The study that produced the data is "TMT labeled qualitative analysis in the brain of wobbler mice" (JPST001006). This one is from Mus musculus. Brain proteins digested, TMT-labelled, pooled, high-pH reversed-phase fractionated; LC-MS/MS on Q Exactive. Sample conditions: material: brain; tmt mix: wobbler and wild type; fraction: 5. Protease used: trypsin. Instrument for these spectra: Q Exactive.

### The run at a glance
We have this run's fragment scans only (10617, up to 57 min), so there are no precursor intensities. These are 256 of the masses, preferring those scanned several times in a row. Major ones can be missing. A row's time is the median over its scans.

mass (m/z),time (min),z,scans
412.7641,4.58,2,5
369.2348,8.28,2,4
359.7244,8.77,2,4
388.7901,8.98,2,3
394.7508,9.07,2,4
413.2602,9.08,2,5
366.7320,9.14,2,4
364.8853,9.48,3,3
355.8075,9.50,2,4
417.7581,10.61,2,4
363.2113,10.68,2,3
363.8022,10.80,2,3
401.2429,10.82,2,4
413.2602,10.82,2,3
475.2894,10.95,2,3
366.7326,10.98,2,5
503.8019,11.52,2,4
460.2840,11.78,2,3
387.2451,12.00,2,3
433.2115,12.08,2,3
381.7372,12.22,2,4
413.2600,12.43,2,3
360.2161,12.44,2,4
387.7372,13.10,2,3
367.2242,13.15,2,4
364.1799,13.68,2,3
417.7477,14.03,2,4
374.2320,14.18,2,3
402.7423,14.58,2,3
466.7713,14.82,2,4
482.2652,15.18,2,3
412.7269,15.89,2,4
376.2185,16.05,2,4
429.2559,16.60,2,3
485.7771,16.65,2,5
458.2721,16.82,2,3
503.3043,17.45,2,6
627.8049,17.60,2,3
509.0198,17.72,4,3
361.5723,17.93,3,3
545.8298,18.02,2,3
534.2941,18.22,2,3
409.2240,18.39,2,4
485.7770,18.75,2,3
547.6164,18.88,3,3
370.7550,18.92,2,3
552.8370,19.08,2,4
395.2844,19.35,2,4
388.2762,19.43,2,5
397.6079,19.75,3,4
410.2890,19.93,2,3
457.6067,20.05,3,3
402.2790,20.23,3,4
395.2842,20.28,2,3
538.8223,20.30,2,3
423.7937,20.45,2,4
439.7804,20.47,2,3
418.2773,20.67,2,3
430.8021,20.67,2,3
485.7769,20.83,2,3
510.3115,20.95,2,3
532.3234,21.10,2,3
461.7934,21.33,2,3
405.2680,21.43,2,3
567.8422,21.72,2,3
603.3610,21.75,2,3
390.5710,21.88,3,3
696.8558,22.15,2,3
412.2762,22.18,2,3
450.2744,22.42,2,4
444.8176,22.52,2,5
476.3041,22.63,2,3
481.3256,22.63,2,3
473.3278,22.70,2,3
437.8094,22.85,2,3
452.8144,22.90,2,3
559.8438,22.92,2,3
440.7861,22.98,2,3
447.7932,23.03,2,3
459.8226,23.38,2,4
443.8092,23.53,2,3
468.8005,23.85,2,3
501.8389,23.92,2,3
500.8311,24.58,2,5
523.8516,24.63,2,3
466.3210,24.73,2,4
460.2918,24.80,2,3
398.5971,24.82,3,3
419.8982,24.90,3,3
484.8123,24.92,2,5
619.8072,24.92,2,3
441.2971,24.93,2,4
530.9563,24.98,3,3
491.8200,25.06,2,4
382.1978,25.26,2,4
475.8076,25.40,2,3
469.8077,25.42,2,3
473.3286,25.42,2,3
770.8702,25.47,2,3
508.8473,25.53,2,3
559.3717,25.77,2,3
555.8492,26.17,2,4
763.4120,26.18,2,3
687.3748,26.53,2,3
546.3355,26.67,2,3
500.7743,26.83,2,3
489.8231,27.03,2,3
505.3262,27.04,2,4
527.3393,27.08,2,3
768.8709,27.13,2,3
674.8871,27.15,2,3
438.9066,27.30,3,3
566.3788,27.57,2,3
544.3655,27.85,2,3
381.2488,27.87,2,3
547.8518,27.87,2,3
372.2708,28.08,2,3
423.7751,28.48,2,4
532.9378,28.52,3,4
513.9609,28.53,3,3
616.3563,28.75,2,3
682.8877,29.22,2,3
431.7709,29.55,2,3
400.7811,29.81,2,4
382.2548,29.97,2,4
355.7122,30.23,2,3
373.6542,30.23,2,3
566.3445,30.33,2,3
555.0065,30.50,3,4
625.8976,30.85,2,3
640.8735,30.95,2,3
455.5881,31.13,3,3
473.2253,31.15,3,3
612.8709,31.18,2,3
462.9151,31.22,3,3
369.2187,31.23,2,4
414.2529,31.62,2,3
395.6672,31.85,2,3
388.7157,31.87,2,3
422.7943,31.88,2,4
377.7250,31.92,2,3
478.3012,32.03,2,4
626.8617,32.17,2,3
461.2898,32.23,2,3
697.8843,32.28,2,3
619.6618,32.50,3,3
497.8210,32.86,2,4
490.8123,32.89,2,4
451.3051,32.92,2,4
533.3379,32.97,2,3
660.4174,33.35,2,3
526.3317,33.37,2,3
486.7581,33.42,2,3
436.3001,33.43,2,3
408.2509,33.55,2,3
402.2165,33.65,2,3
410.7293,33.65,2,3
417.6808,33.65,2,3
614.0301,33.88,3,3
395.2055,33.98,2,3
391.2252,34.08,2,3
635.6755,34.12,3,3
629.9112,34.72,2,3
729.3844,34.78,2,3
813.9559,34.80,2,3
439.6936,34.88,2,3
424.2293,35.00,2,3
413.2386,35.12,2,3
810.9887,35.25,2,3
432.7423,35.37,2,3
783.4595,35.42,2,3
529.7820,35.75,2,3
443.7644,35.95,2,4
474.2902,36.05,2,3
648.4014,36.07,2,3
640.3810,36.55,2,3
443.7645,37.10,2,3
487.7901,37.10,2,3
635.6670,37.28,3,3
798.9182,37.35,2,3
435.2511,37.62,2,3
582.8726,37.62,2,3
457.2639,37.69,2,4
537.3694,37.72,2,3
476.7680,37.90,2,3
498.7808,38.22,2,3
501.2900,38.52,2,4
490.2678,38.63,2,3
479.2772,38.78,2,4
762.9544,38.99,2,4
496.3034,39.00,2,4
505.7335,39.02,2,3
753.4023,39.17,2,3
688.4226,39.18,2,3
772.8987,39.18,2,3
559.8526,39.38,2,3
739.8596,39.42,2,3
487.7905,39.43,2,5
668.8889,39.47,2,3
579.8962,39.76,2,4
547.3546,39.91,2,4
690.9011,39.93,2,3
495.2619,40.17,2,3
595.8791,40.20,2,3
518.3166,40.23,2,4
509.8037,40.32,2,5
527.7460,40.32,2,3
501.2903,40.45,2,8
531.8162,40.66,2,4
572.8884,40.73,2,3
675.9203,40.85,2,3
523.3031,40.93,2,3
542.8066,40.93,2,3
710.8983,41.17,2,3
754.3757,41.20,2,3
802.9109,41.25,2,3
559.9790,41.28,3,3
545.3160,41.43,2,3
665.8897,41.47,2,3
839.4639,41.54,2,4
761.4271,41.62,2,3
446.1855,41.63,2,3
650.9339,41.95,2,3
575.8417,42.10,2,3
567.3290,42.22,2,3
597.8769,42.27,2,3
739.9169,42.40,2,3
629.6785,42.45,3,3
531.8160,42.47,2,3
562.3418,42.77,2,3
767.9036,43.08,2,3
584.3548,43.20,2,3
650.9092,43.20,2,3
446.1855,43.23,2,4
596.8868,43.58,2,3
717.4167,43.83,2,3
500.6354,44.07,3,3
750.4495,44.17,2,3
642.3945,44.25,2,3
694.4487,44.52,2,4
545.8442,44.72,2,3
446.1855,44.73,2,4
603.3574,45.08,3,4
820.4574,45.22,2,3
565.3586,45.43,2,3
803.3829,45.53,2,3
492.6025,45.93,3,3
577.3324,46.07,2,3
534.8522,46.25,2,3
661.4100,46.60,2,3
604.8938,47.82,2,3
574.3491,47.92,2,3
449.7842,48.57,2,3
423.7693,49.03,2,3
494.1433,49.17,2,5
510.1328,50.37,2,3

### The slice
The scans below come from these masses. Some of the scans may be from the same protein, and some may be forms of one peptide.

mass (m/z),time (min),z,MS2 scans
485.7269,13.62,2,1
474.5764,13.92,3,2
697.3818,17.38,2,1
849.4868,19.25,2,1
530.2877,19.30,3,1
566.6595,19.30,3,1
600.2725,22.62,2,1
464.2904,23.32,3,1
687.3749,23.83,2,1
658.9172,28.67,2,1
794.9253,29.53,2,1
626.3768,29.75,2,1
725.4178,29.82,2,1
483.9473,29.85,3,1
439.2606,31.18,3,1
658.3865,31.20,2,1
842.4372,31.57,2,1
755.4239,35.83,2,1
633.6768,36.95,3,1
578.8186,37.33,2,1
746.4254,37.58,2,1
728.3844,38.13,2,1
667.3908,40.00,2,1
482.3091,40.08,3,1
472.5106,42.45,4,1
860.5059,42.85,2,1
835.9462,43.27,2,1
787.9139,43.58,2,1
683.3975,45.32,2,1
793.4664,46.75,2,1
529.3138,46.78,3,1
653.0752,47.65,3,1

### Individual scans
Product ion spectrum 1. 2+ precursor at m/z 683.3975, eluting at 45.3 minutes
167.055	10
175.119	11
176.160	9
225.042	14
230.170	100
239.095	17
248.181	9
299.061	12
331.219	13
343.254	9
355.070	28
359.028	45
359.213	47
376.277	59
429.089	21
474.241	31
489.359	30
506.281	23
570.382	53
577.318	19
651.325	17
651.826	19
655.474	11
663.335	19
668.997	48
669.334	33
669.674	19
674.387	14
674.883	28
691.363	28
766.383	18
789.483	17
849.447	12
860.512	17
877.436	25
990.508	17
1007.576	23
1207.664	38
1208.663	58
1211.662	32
Candidate: [TMT6plex]-EFANWLK[TMT6plex] (very high)
Source protein: Urea transporter 1 (Slc14a1, Q8VHL0)
Interpreted peaks:
cleaved tag	230.170
y1	376.277
b1	359.213
y2	489.359
parent-NH3++	674.883
b4	691.363
b5	877.436
b2	506.281
y6	1007.576
b3	577.318
y5	860.512
y4	789.483
b6	990.508
parent-H2O++	674.387
a1	331.219
a5	849.447

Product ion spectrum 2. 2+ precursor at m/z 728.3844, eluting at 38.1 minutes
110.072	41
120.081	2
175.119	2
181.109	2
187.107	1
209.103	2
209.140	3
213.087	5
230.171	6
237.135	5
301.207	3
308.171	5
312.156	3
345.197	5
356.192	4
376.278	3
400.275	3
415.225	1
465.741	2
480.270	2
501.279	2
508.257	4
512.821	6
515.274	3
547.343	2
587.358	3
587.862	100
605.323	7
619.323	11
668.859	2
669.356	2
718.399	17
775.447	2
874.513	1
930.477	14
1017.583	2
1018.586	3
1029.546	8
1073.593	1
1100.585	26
Candidate: [TMT6plex]-DYPLPDVAHVT (very high)
Source protein: Cytochrome c oxidase subunit 4 isoform 1, mitochondrial (Cox4i1, P19783)
Interpreted peaks:
imm(H)	110.072
b8	1100.585
b4	718.399
b6	930.477
b9++	619.323
b7	1029.546
cleaved tag	230.171
HV internal	237.135
b1	345.197
PD internal	213.087
VAH internal	308.171
y3	356.192
b2	508.257
HV-CO internal	209.140
y6-H2O++	312.156
AH internal	209.103
b10++ 13C	669.356
AH-CO internal	181.109
b10++	668.859
a2	480.270

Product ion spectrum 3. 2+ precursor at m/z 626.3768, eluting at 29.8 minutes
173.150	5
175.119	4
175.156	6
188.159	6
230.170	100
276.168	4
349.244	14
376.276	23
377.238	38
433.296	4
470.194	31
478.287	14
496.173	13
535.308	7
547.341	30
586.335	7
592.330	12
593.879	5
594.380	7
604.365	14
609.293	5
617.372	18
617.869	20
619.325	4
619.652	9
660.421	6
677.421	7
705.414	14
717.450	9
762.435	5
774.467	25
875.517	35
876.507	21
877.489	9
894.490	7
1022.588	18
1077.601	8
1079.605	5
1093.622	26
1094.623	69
Candidate: [TMT6plex]-FTGGIGNK[TMT6plex] (very high)
Source protein: Glutamate decarboxylase 2 (Gad2, P48320)
Interpreted peaks:
cleaved tag	230.170
b1	377.238
y7	875.517
y3	547.341
y6	774.467
y1	376.276
parent-NH3++	617.869
parent-H2O++	617.372
b2	478.287
a1	349.244
b5	705.414
b4	592.330
y5	717.450
a5	677.421
b3	535.308
y4	660.421
b6	762.435

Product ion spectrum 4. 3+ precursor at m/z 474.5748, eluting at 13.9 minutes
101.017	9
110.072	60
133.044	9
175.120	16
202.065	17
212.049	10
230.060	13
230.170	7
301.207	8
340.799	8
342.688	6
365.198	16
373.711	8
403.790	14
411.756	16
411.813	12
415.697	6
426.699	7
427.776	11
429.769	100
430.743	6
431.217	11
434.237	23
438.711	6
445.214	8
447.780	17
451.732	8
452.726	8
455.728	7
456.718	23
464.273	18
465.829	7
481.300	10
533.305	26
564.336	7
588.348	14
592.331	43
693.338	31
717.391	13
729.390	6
Candidate: [TMT6plex]-AYQHC[Carbamidomethyl]VSTAR (very high)
Source protein: MICOS complex subunit Mic25 (Chchd6, Q91VN4)
Interpreted peaks:
imm(H)	110.072
b3	592.331
y6	693.338
y5	533.305
y4	434.237
b2	464.273
b4++	365.198
y1	175.120
imm(C(cam))	133.044
b1	301.207
b5++	445.214
a3	564.336
cleaved tag	230.170
b4	729.390

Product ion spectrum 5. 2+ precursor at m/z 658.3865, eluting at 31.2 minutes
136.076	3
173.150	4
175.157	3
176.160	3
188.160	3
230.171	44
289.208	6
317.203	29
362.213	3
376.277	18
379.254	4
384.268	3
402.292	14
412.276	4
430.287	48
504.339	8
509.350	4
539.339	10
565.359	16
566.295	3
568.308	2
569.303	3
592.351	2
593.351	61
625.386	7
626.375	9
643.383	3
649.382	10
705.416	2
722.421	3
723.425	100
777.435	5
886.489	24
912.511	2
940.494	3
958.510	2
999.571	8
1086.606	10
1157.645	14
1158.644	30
Candidate: [TMT6plex]-SLYPSYK[TMT6plex] (very high)
Source protein: Guanine deaminase (Gda, Q9R111)
Interpreted peaks:
y4	723.425
b3	593.351
b2	430.287
cleaved tag	230.171
b1	317.203
y5	886.489
y1	376.277
a3	565.359
a2	402.292
y2	539.339
parent-H2O++	649.382
y3	626.375
y6	999.571
a1	289.208
b5	777.435
b2-H2O	412.276
y4++	362.213
imm(Y)	136.076
b6	940.494
y4-H2O	705.416

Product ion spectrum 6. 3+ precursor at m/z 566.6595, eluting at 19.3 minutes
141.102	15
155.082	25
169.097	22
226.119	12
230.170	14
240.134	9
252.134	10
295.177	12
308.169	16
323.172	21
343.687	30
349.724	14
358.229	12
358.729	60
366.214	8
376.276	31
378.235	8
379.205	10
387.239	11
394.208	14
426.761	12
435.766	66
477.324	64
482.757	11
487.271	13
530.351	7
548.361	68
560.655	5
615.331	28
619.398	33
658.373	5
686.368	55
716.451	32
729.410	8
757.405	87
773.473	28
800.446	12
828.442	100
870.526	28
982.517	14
Candidate: [TMT6plex]-QEQAAAPGPAATK[TMT6plex] (very high)
Source protein: Cell cycle exit and neuronal differentiation protein 1 (Cend1, Q9JKC6)
Interpreted peaks:
b6	828.442
b5	757.405
y3	548.361
y7++	435.766
y2	477.324
y5++	358.729
b4	686.368
y4	619.398
y5	716.451
y1	376.276
y6	773.473
y7	870.526
b3	615.331
PG internal	155.082
AP internal	169.097
APGP internal	323.172
AP-CO internal	141.102
PGPAA internal	394.208
b8	982.517
y5-H2O++	349.724
cleaved tag	230.170
b2	487.271
a6	800.446
b1	358.229
y7-H2O++	426.761
APG internal	226.119
y6++	387.239
PGP internal	252.134
AAP internal	240.134
y6-H2O++	378.235
a5	729.410
y3-H2O	530.351
a4	658.373
parent-H2O+++	560.655

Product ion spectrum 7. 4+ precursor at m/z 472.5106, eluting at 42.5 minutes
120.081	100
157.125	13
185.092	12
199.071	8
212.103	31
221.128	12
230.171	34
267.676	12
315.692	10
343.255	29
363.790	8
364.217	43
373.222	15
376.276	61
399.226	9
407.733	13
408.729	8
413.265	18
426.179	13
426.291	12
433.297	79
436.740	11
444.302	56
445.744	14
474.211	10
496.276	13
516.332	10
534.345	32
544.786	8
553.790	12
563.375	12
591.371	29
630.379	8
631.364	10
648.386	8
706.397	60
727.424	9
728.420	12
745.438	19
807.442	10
Candidate: [TMT6plex]-LTFDTTFSPNTGK[TMT6plex] (very high)
Source protein: Non-selective voltage-gated ion channel VDAC2 (Vdac2, Q60930)
Interpreted peaks:
imm(F)	120.081
y2	433.297
y1	376.276
b4	706.397
b2	444.302
y5-H2O++	364.217
cleaved tag	230.171
y3	534.345
PN internal	212.103
b3	591.371
b1	343.255
y5	745.438
y5++	373.222
y6-H2O++	407.733
y5-NH3	728.420
b2-H2O	426.291
SP internal	185.092
y3++	267.676
a3	563.375
y3-H2O	516.332
y4-H2O++	315.692
y4-NH3	631.364
b5	807.442
y5-H2O	727.424
y4	648.386
y4-H2O	630.379

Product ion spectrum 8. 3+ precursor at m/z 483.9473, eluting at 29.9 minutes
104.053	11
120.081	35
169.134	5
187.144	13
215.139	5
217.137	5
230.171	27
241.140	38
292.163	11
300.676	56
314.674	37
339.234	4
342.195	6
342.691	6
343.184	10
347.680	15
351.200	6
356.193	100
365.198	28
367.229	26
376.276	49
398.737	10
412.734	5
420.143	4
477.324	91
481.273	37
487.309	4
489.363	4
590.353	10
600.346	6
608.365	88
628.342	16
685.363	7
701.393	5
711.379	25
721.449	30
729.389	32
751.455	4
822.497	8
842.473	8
Candidate: [TMT6plex]-HNFTIMTK[TMT6plex] (very high)
Source protein: Calcium-binding protein 39 (Cab39, Q06138) (or a close relative)
Interpreted peaks:
b4-H2O++	356.193
y2	477.324
y3	608.365
y1	376.276
b2++	241.140
b2	481.273
b3++	314.674
imm(F)	120.081
b4	729.389
y4	721.449
b4++	365.198
cleaved tag	230.171
b1	367.229
b4-H2O	711.379
b3	628.342
TI-CO internal	187.144
imm(M)	104.053
y3-H2O	590.353
b5	842.473
y5	822.497
a3	600.346
TI internal	215.139
b5-H2O++	412.734
a4	701.393
a1	339.234

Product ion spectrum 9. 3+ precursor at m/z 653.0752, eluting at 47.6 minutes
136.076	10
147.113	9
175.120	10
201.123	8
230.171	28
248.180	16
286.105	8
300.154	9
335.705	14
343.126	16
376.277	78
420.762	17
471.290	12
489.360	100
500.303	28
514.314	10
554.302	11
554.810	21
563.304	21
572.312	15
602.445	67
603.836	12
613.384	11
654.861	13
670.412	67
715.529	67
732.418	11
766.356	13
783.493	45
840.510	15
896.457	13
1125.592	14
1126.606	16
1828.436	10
Candidate: [TMT6plex]-GAAALGIGTDSVILIK[TMT6plex] (very high)
Source protein: Glutamate decarboxylase 2 (Gad2, P48320)
Interpreted peaks:
y2	489.360
y1	376.277
b6	670.412
y3	602.445
y4	715.529
b7	783.493
cleaved tag	230.171
b4	500.303
b8	840.510
b5	613.384

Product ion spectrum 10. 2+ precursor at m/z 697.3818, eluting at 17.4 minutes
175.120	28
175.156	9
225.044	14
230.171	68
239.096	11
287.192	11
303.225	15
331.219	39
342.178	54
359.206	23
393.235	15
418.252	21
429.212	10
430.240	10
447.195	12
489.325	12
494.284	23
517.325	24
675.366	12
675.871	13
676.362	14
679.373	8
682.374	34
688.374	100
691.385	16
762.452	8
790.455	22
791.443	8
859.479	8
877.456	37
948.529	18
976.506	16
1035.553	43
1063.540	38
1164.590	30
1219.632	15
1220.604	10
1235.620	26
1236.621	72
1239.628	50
Candidate: [TMT6plex]-TSVSSVSASPSR (very high)
Source protein: Neurofilament heavy polypeptide (Nefh, P19246)
Interpreted peaks:
parent-H2O++	688.374
cleaved tag	230.171
y3-NH3	342.178
b9	1035.553
b1	331.219
y11	1063.540
y9	877.456
y1	175.120
b3	517.325
y3	359.206
b6	790.455
b2	418.252
b8	948.529
b5	691.385
y10	976.506
a1	303.225
b11	1219.632
a3	489.325
y4-NH3	429.212
b7-H2O	859.479

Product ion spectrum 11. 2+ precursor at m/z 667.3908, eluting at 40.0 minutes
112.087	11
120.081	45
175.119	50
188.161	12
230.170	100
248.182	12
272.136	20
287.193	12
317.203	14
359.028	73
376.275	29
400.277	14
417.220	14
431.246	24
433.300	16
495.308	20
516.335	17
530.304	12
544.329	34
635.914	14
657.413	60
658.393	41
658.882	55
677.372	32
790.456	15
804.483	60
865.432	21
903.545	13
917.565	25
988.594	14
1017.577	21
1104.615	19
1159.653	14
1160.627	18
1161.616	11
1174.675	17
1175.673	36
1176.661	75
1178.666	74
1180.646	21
Candidate: [TMT6plex]-SNLIFLAGNR (very high)
Source protein: Alanyl-tRNA editing protein Aarsd1 (Aarsd1, Q3THG9)
Interpreted peaks:
cleaved tag	230.170
b4	657.413
b5	804.483
parent-NH3++	658.882
y1	175.119
imm(F)	120.081
parent-H2O++	658.393
b3	544.329
y6	677.372
b6	917.565
b2	431.246
y9	1017.577
y2-NH3	272.136
a3	516.335
y7	790.456
b1	317.203
b7	988.594
y4	417.220
y8	903.545
y5	530.304
imm(R-NH3)	112.087

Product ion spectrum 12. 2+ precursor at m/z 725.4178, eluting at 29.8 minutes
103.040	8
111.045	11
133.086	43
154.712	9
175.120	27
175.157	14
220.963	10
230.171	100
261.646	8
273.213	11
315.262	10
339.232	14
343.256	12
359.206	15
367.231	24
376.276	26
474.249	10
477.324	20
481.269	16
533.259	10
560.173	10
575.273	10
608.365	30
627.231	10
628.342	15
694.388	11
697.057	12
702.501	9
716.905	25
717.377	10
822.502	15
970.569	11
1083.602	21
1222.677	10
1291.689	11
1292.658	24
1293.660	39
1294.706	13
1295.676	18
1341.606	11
Same neutral mass as scan 8, in a different charge state and at about the same time. Shared peaks include that scan's b1, b2, b3, y1, y2, y3 and y5.
Candidate: [TMT6plex]-HNFTIMTK[TMT6plex] (very high)
Source protein: Calcium-binding protein 39 (Cab39, Q06138) (or a close relative)
Interpreted peaks:
cleaved tag	230.171
y3	608.365
y1	376.276
parent-NH3++	716.905
b1	367.231
y7	1083.602
y2	477.324
b2	481.269
b3	628.342
y5	822.502
a1	339.232

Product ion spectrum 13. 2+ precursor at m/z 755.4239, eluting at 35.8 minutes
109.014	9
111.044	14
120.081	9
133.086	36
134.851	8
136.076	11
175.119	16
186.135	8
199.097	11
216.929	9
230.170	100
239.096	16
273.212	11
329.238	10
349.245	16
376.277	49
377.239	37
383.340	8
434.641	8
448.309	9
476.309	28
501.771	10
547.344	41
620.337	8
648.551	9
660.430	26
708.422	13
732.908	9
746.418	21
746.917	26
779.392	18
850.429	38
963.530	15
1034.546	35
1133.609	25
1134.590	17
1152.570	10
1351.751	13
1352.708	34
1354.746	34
Candidate: [TMT6plex]-FVALAC[Carbamidomethyl]NEK[TMT6plex] (very high)
Source protein: DNA fragmentation factor subunit alpha (Dffa, O54786)
Interpreted peaks:
cleaved tag	230.170
y1	376.277
b3	547.344
y5	850.429
b1	377.239
y7	1034.546
b2	476.309
b4	660.430
parent-NH3++	746.917
y8	1133.609
parent-H2O++	746.418
y4	779.392
b8	1134.590
a1	349.245
imm(F)	120.081
a2	448.309

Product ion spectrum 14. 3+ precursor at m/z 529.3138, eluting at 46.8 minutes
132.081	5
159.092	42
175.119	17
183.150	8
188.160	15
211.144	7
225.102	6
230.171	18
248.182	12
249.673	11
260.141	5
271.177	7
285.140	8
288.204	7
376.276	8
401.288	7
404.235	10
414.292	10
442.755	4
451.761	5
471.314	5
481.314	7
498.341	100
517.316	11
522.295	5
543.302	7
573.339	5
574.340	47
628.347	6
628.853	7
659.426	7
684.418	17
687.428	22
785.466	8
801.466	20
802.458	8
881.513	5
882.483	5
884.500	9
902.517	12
Candidate: [TMT6plex]-SSIGLNTWPIIR (very high)
Source protein: Serine racemase (Srr, Q9QZX7)
Interpreted peaks:
y4	498.341
b4	574.340
imm(W)	159.092
b5	687.428
b6	801.466
cleaved tag	230.171
y5	684.418
y1	175.119
b7	902.517
y4++	249.673
b3	517.316
b2	404.235
b7-H2O	884.500
y6	785.466
PI-CO internal	183.150
y2	288.204
a5	659.426
y3	401.288
y4-NH3	481.314
PI internal	211.144
y2-NH3	271.177
y7-NH3	882.483

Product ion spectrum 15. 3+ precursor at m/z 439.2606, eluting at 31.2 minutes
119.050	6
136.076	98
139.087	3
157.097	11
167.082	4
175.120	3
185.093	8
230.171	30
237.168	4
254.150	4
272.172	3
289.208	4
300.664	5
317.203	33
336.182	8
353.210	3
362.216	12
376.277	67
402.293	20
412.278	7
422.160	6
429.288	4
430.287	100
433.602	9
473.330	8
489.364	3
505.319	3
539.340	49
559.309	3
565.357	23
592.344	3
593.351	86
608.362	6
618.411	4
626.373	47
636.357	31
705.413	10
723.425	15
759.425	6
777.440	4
Same neutral mass as scan 5, at another charge and at about the same time. Shared peaks include that scan's b2, b3, b5, y1, y2, y3, y4 and y4++.
Candidate: [TMT6plex]-SLYPSYK[TMT6plex] (very high)
Source protein: Guanine deaminase (Gda, Q9R111)
Interpreted peaks:
b2	430.287
imm(Y)	136.076
b3	593.351
y1	376.277
y2	539.340
y3	626.373
b1	317.203
cleaved tag	230.171
a3	565.357
a2	402.293
y4	723.425
y4++	362.216
PS-CO internal	157.097
y4-H2O	705.413
PS internal	185.093
b2-H2O	412.278
b5-H2O	759.425
y3-H2O	608.362
PS-H2O internal	167.082
a1	289.208
b5	777.440
y4-H2O++	353.210

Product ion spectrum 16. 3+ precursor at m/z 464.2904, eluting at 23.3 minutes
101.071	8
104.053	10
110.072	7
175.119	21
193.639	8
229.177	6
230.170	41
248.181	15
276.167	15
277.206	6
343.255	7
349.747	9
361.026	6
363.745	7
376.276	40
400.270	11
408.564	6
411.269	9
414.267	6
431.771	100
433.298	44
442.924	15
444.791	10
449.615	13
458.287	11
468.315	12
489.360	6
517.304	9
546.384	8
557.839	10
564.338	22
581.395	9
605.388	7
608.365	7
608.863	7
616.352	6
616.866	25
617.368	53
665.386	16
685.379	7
Candidate: [TMT6plex]-RVIQTMGK[TMT6plex] (very high)
Source protein: Sodium-dependent phosphate transporter 1 (Slc20a1, Q61609) (or a close relative)
Interpreted peaks:
y2	433.298
cleaved tag	230.170
y1	376.276
y3	564.338
y4	665.386
b2-NH3	468.315
parent-H2O+++	458.287
imm(M)	104.053
b3-NH3	581.395
b1++	193.639
imm(Q)	101.071
b4++	363.745
b5++	414.267

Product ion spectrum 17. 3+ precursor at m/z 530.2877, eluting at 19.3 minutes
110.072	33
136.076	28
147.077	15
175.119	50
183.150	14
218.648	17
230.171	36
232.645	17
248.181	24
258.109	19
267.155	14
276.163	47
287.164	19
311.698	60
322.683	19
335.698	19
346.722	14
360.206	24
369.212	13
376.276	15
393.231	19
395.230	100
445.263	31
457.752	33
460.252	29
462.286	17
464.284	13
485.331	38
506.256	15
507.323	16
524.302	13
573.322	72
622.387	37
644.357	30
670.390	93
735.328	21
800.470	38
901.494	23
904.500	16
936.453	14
Candidate: [TMT6plex]-SGAQASSTPLSPTR (very high)
Source protein: Prelamin-A/C (Lmna, P48678)
Interpreted peaks:
PLSP internal	395.230
y6	670.390
b4	573.322
y1	175.119
y2	276.163
cleaved tag	230.171
b3	445.263
b5	644.357
y4	460.252
y6++	335.698

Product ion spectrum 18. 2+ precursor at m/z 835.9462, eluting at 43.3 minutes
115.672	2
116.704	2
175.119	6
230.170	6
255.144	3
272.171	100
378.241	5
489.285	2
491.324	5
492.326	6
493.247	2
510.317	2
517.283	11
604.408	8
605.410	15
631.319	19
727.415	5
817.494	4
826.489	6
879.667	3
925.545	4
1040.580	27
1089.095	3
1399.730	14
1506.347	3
Candidate: [TMT6plex]-GTEPIVVDPFDPR (very high)
Source protein: E3 ubiquitin-protein ligase CBL (Cbl, P22682)
Interpreted peaks:
y2	272.171
b8	1040.580
y5	631.319
b11	1399.730
b3	517.283
y1	175.119
b6	826.489
cleaved tag	230.170
b5	727.415
b7	925.545
y2-NH3	255.144
a3	489.285

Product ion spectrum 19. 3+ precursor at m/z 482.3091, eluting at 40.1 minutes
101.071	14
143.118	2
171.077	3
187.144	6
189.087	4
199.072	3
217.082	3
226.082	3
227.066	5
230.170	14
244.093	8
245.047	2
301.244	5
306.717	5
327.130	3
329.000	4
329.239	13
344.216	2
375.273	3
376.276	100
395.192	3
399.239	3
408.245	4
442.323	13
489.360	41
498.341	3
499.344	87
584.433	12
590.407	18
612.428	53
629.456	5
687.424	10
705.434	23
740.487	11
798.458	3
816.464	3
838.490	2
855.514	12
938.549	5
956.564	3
Candidate: [TMT6plex]-VLGLQDTIK[TMT6plex] (very high)
Source protein: Paralemmin-1 (Palm, Q9Z0P4)
Interpreted peaks:
y1	376.276
b3	499.344
b4	612.428
y2	489.360
y4	705.434
y3	590.407
imm(Q)	101.071
cleaved tag	230.170
b2	442.323
b1	329.239
b6	855.514
a4	584.433
b5	740.487
y4-H2O	687.424
QD internal	244.093
b7-H2O	938.549
a1	301.244
DT-CO internal	189.087
y5-H2O++	408.245
y5-NH3	816.464
DT-H2O internal	199.072
b7	956.564
DT internal	217.082
y4-H2O++	344.216
b6-NH3	838.490

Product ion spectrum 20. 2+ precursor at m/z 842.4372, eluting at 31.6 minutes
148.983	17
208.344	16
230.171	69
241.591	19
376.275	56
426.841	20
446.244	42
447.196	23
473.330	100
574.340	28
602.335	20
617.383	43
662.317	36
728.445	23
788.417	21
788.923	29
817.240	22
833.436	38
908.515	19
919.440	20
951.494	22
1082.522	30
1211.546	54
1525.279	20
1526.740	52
Candidate: [TMT6plex]-TDGVMGEYEPK[TMT6plex] (very high)
Source protein: Contactin-6 (Cntn6, Q9JMB8)
Interpreted peaks:
y2	473.330
cleaved tag	230.171
y1	376.275
b9	1211.546
b2	446.244
parent-H2O++	833.436
a4	574.340
y6	951.494
b7	919.440
b4	602.335

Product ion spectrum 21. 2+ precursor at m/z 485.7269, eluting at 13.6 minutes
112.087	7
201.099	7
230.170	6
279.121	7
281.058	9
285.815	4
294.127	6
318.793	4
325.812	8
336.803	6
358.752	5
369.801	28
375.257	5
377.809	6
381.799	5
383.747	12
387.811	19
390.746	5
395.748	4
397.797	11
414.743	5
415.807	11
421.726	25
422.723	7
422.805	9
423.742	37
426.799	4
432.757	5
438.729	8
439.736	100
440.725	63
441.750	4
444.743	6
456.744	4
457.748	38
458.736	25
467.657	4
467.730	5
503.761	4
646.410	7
Candidate: none found

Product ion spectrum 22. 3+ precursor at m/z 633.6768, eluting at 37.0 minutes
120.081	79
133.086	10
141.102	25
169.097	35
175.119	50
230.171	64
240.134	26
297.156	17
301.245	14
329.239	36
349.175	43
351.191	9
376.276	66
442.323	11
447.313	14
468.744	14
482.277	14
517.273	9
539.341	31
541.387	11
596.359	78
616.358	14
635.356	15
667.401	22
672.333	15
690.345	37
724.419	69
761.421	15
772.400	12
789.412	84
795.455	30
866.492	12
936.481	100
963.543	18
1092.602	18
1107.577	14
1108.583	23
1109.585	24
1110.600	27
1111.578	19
Candidate: [TMT6plex]-VC[Carbamidomethyl]GGSVFPAAGAGYK[TMT6plex] (very high)
Source protein: Inositol polyphosphate 1-phosphatase (Inpp1, P49442)
Interpreted peaks:
b7	936.481
b6	789.412
imm(F)	120.081
y3	596.359
y5	724.419
y1	376.276
cleaved tag	230.171
b5	690.345
b1	329.239
PA internal	169.097
y2	539.341
y6	795.455
PAA internal	240.134
PA-CO internal	141.102
y4	667.401
y8	963.543
PAAG internal	297.156
a6	761.421
b5-H2O	672.333
y8++	482.277
a1	301.245
y7	866.492

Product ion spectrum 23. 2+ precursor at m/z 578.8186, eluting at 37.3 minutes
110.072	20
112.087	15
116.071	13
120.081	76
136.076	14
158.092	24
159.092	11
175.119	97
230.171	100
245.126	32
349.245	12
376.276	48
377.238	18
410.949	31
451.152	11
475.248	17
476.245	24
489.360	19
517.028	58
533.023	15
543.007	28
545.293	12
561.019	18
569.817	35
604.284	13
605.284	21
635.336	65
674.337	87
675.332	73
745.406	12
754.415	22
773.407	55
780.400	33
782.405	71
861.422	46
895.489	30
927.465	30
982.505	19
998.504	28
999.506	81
Candidate: [TMT6plex]-FGSNFLSR (very high)
Source protein: Arf-GAP with SH3 domain, ANK repeat and PH domain-containing protein 1 (Asap1, Q9QWY8)
Interpreted peaks:
cleaved tag	230.171
y1	175.119
imm(F)	120.081
b5	782.405
b4	635.336
parent-H2O++	569.817
y7	780.400
y2-NH3	245.126
b6	895.489
y1-NH3	158.092
b1	377.238
imm(R-NH3)	112.087
a1	349.245

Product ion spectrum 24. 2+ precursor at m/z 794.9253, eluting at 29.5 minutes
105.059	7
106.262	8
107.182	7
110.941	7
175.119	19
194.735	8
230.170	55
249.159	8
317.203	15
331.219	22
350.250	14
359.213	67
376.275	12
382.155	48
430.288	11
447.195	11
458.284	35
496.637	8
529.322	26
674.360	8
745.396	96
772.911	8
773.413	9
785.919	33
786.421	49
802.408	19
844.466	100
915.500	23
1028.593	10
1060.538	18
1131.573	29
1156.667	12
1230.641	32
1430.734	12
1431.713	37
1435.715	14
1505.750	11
Candidate: [TMT6plex]-EVATDGLLQGNSR (very high)
Source protein: FK506-binding protein 15 (Fkbp15, Q6P9Q6)
Interpreted peaks:
y8	844.466
b5	745.396
b1	359.213
cleaved tag	230.170
parent-NH3++	786.421
b2	458.284
parent-H2O++	785.919
y12	1230.641
y11	1131.573
b3	529.322
b7	915.500
a1	331.219
y1	175.119
b6	802.408
y10	1060.538
a2	430.288
b8	1028.593
y6	674.360

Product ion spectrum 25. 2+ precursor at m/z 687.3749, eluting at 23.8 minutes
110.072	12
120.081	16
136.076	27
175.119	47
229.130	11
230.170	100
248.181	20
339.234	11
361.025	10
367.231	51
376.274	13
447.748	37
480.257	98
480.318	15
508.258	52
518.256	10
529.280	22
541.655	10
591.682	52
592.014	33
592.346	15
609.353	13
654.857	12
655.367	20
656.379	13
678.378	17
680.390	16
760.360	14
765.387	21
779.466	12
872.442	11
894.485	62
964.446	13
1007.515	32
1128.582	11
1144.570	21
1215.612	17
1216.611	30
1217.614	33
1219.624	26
Candidate: [TMT6plex]-HLQ[Deamidated]AVDYAAR (very high)
Source protein: Synaptic vesicle glycoprotein 2A (Sv2a, Q9JIS5)
Interpreted peaks:
cleaved tag	230.170
y4	480.257
b6	894.485
b1	367.231
y1	175.119
b6++	447.748
y9	1007.515
imm(Y)	136.076
b7++	529.280
y7	765.387
parent-H2O++	678.378
b4	680.390
b2	480.318
b3	609.353
imm(H)	110.072
b5	779.466
a1	339.234
y2-NH3	229.130
b8	1128.582

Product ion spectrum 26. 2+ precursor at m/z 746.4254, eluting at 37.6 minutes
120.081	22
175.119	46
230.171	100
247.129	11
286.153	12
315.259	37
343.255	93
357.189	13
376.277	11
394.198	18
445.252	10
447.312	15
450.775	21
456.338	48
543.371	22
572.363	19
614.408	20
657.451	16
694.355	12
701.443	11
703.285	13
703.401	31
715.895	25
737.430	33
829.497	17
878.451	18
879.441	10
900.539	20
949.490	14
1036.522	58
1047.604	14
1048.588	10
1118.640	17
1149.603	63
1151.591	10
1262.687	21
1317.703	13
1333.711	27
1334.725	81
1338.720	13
Candidate: [TMT6plex]-LLSASQAFAAQR (very high)
Source protein: 1-acyl-sn-glycerol-3-phosphate acyltransferase epsilon (Agpat5, Q9D1E8)
Interpreted peaks:
cleaved tag	230.171
b1	343.255
y11	1149.603
y10	1036.522
b2	456.338
y1	175.119
a1	315.259
parent-H2O++	737.430
b3	543.371
imm(F)	120.081
b7	900.539
b4	614.408
y8	878.451
b9	1118.640
b6	829.497
b8	1047.604
y9	949.490
y3-NH3	357.189
y2-NH3	286.153
b5	701.443
y4	445.252

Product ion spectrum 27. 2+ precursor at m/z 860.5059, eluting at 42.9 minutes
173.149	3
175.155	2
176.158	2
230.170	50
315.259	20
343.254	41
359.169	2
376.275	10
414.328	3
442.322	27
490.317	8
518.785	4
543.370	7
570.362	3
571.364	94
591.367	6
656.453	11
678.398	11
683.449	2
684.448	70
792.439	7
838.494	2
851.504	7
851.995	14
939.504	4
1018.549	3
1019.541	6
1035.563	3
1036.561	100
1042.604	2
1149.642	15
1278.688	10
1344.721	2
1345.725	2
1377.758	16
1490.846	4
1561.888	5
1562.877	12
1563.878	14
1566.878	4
Candidate: [TMT6plex]-IVEIPFNSTNK[TMT6plex] (very high)
Source protein: Sodium/potassium-transporting ATPase subunit alpha-1 (Atp1a1, Q8VDN2)
Interpreted peaks:
y7	1036.561
b3	571.364
b4	684.448
cleaved tag	230.170
b1	343.254
b2	442.322
a1	315.259
y10	1377.758
y8	1149.642
parent-NH3++	851.995
a4	656.453
y4	678.398
y9	1278.688
y1	376.275
y2	490.317
y5	792.439
a3	543.370
parent-H2O++	851.504
y7-NH3	1019.541
y3	591.367
y7++	518.785
y6	939.504
a2	414.328
y7-H2O	1018.549
b7	1042.604
PFN internal	359.169

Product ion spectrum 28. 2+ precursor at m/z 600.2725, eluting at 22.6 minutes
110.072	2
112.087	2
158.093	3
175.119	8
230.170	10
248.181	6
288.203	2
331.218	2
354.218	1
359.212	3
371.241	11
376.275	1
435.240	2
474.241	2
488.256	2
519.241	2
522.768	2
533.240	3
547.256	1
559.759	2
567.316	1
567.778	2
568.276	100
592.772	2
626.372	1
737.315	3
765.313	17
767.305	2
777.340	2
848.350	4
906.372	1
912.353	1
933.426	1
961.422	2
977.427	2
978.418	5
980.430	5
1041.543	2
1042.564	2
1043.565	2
Candidate: [TMT6plex]-EC[Carbamidomethyl]MDM[Oxidation]LR (very high)
Source protein: Glutaminase kidney isoform, mitochondrial (Gls, D3Z7P3)
Interpreted peaks:
parent-CH4SO++	568.276
b4	765.313
y3-CH4SO	371.241
cleaved tag	230.170
y1	175.119
b5-CH4SO	848.350
y4-NH3	533.240
b1	359.212
y1-NH3	158.093
a4	737.315
b2	519.241
y3	435.240
y2	288.203
a1	331.218
y6-CH4SO	777.340
imm(R-NH3)	112.087
b5	912.353

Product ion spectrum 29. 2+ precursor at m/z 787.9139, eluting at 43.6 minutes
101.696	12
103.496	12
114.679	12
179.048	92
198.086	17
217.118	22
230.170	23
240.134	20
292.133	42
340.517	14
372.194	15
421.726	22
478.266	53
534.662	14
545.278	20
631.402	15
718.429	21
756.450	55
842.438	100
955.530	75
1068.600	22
Candidate: unknown

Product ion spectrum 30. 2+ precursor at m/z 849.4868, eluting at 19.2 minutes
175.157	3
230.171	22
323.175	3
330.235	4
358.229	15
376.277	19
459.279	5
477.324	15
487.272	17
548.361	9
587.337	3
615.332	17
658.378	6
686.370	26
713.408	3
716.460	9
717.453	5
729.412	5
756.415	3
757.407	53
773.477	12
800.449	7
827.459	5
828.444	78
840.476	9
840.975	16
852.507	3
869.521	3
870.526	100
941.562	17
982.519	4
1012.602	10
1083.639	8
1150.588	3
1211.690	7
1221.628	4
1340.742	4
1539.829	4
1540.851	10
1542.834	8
Same neutral mass as scan 6, in a different charge state and at about the same time. Recurring here: that scan's b5, b6, b8, y1, y2, y3, y6 and y7.
Candidate: [TMT6plex]-QEQAAAPGPAATK[TMT6plex] (very high)
Source protein: Cell cycle exit and neuronal differentiation protein 1 (Cend1, Q9JKC6)
Interpreted peaks:
y7	870.526
b6	828.444
b5	757.407
b4	686.370
cleaved tag	230.171
y1	376.277
b2	487.272
y8	941.562
b3	615.332
parent-NH3++	840.975
y2	477.324
b1	358.229
y6	773.477
y9	1012.602
y3	548.361
parent-H2O++	840.476
y10	1083.639
a6	800.449
y11	1211.690
a4	658.378
a5	729.412
a2	459.279
y12	1340.742
a1	330.235
b8	982.519
a3	587.337
APGP internal	323.175

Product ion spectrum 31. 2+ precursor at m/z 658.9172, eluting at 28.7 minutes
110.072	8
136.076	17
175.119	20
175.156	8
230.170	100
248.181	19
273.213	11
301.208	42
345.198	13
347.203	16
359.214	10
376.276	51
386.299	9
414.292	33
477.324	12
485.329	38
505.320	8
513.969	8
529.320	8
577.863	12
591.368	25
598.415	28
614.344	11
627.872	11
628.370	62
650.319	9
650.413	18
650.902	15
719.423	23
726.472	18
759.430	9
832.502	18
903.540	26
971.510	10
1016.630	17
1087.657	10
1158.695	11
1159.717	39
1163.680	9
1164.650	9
Candidate: [TMT6plex]-ALALQNTK[TMT6plex] (very high)
Source protein: Zinc finger protein 638 (Znf638, Q61464)
Interpreted peaks:
cleaved tag	230.170
y1	376.276
b1	301.208
b3	485.329
b2	414.292
b4	598.415
y6	903.540
y3	591.368
y4	719.423
b5	726.472
y5	832.502
y7	1016.630
y2	477.324
a1	273.213
a2	386.299

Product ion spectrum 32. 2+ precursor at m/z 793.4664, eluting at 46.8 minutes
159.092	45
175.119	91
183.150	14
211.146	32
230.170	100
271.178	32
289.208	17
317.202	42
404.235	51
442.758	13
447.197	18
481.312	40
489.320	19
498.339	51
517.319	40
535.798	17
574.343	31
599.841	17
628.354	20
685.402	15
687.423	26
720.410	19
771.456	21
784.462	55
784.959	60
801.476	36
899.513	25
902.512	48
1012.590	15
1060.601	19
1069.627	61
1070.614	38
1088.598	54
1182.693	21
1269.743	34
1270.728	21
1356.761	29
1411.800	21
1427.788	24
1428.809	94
Same neutral mass as scan 14, in a different charge state and at about the same time. The peaks in common include that scan's b2, b3, b4, b5, b6, b7, y1 and y4.
Candidate: [TMT6plex]-SSIGLNTWPIIR (very high)
Source protein: Serine racemase (Srr, Q9QZX7)
Interpreted peaks:
cleaved tag	230.170
y1	175.119
y9	1069.627
parent-NH3++	784.959
parent-H2O++	784.462
b8	1088.598
y4	498.339
b2	404.235
b7	902.512
imm(W)	159.092
b1	317.202
y4-NH3	481.312
b3	517.319
b6	801.476
y11	1269.743
y2-NH3	271.178
PI internal	211.146
b4	574.343
b5	687.423
y7	899.513
b11	1411.800
y10	1182.693
a3	489.320
a8	1060.601
a1	289.208
y8	1012.590
PI-CO internal	183.150

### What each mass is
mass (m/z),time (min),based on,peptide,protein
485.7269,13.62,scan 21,unknown,-
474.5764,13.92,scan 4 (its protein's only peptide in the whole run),[TMT6plex]-AYQHC[Carbamidomethyl]VSTAR,Chchd6 (rests on one peptide)
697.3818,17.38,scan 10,[TMT6plex]-TSVSSVSASPSR,Nefh
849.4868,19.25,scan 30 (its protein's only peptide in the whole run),[TMT6plex]-QEQAAAPGPAATK[TMT6plex],Cend1 (rests on one peptide)
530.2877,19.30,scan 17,[TMT6plex]-SGAQASSTPLSPTR,Lmna
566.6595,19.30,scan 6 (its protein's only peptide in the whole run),[TMT6plex]-QEQAAAPGPAATK[TMT6plex],Cend1 (rests on one peptide)
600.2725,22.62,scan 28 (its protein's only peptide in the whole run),[TMT6plex]-EC[Carbamidomethyl]MDM[Oxidation]LR,Gls (rests on one peptide)
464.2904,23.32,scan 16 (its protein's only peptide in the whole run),[TMT6plex]-RVIQTMGK[TMT6plex],Slc20a1 (or a close relative) (rests on one peptide)
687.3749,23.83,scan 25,[TMT6plex]-HLQ[Deamidated]AVDYAAR,Sv2a
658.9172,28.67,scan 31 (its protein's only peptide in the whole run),[TMT6plex]-ALALQNTK[TMT6plex],Znf638 (rests on one peptide)
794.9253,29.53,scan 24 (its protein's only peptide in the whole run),[TMT6plex]-EVATDGLLQGNSR,Fkbp15 (rests on one peptide)
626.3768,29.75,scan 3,[TMT6plex]-FTGGIGNK[TMT6plex],Gad2
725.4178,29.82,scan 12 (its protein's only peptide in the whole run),[TMT6plex]-HNFTIMTK[TMT6plex],Cab39 (or a close relative) (rests on one peptide)
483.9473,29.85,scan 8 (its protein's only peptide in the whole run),[TMT6plex]-HNFTIMTK[TMT6plex],Cab39 (or a close relative) (rests on one peptide)
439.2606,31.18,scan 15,[TMT6plex]-SLYPSYK[TMT6plex],Gda
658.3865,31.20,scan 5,[TMT6plex]-SLYPSYK[TMT6plex],Gda
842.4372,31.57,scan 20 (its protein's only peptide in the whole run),[TMT6plex]-TDGVMGEYEPK[TMT6plex],Cntn6 (rests on one peptide)
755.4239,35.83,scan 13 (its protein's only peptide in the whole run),[TMT6plex]-FVALAC[Carbamidomethyl]NEK[TMT6plex],Dffa (rests on one peptide)
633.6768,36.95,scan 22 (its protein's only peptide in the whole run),[TMT6plex]-VC[Carbamidomethyl]GGSVFPAAGAGYK[TMT6plex],Inpp1 (rests on one peptide)
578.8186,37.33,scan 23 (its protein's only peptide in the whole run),[TMT6plex]-FGSNFLSR,Asap1 (rests on one peptide)
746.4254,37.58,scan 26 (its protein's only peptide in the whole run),[TMT6plex]-LLSASQAFAAQR,Agpat5 (rests on one peptide)
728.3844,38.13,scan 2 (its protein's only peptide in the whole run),[TMT6plex]-DYPLPDVAHVT,Cox4i1 (rests on one peptide)
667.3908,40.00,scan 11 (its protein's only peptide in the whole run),[TMT6plex]-SNLIFLAGNR,Aarsd1 (rests on one peptide)
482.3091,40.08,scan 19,[TMT6plex]-VLGLQDTIK[TMT6plex],Palm
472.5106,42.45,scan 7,[TMT6plex]-LTFDTTFSPNTGK[TMT6plex],Vdac2
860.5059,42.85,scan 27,[TMT6plex]-IVEIPFNSTNK[TMT6plex],Atp1a1
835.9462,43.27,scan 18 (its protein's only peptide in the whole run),[TMT6plex]-GTEPIVVDPFDPR,Cbl (rests on one peptide)
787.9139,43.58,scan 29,unknown,-
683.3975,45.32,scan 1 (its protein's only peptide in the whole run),[TMT6plex]-EFANWLK[TMT6plex],Slc14a1 (rests on one peptide)
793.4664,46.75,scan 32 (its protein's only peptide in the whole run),[TMT6plex]-SSIGLNTWPIIR,Srr (rests on one peptide)
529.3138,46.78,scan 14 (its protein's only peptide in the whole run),[TMT6plex]-SSIGLNTWPIIR,Srr (rests on one peptide)
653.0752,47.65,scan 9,[TMT6plex]-GAAALGIGTDSVILIK[TMT6plex],Gad2

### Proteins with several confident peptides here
- Scans 3 and 9: 2 peptides of Glutamate decarboxylase 2 (Gad2, P48320). These scans cover residues 36-43 and 288-303 of its 585 residues.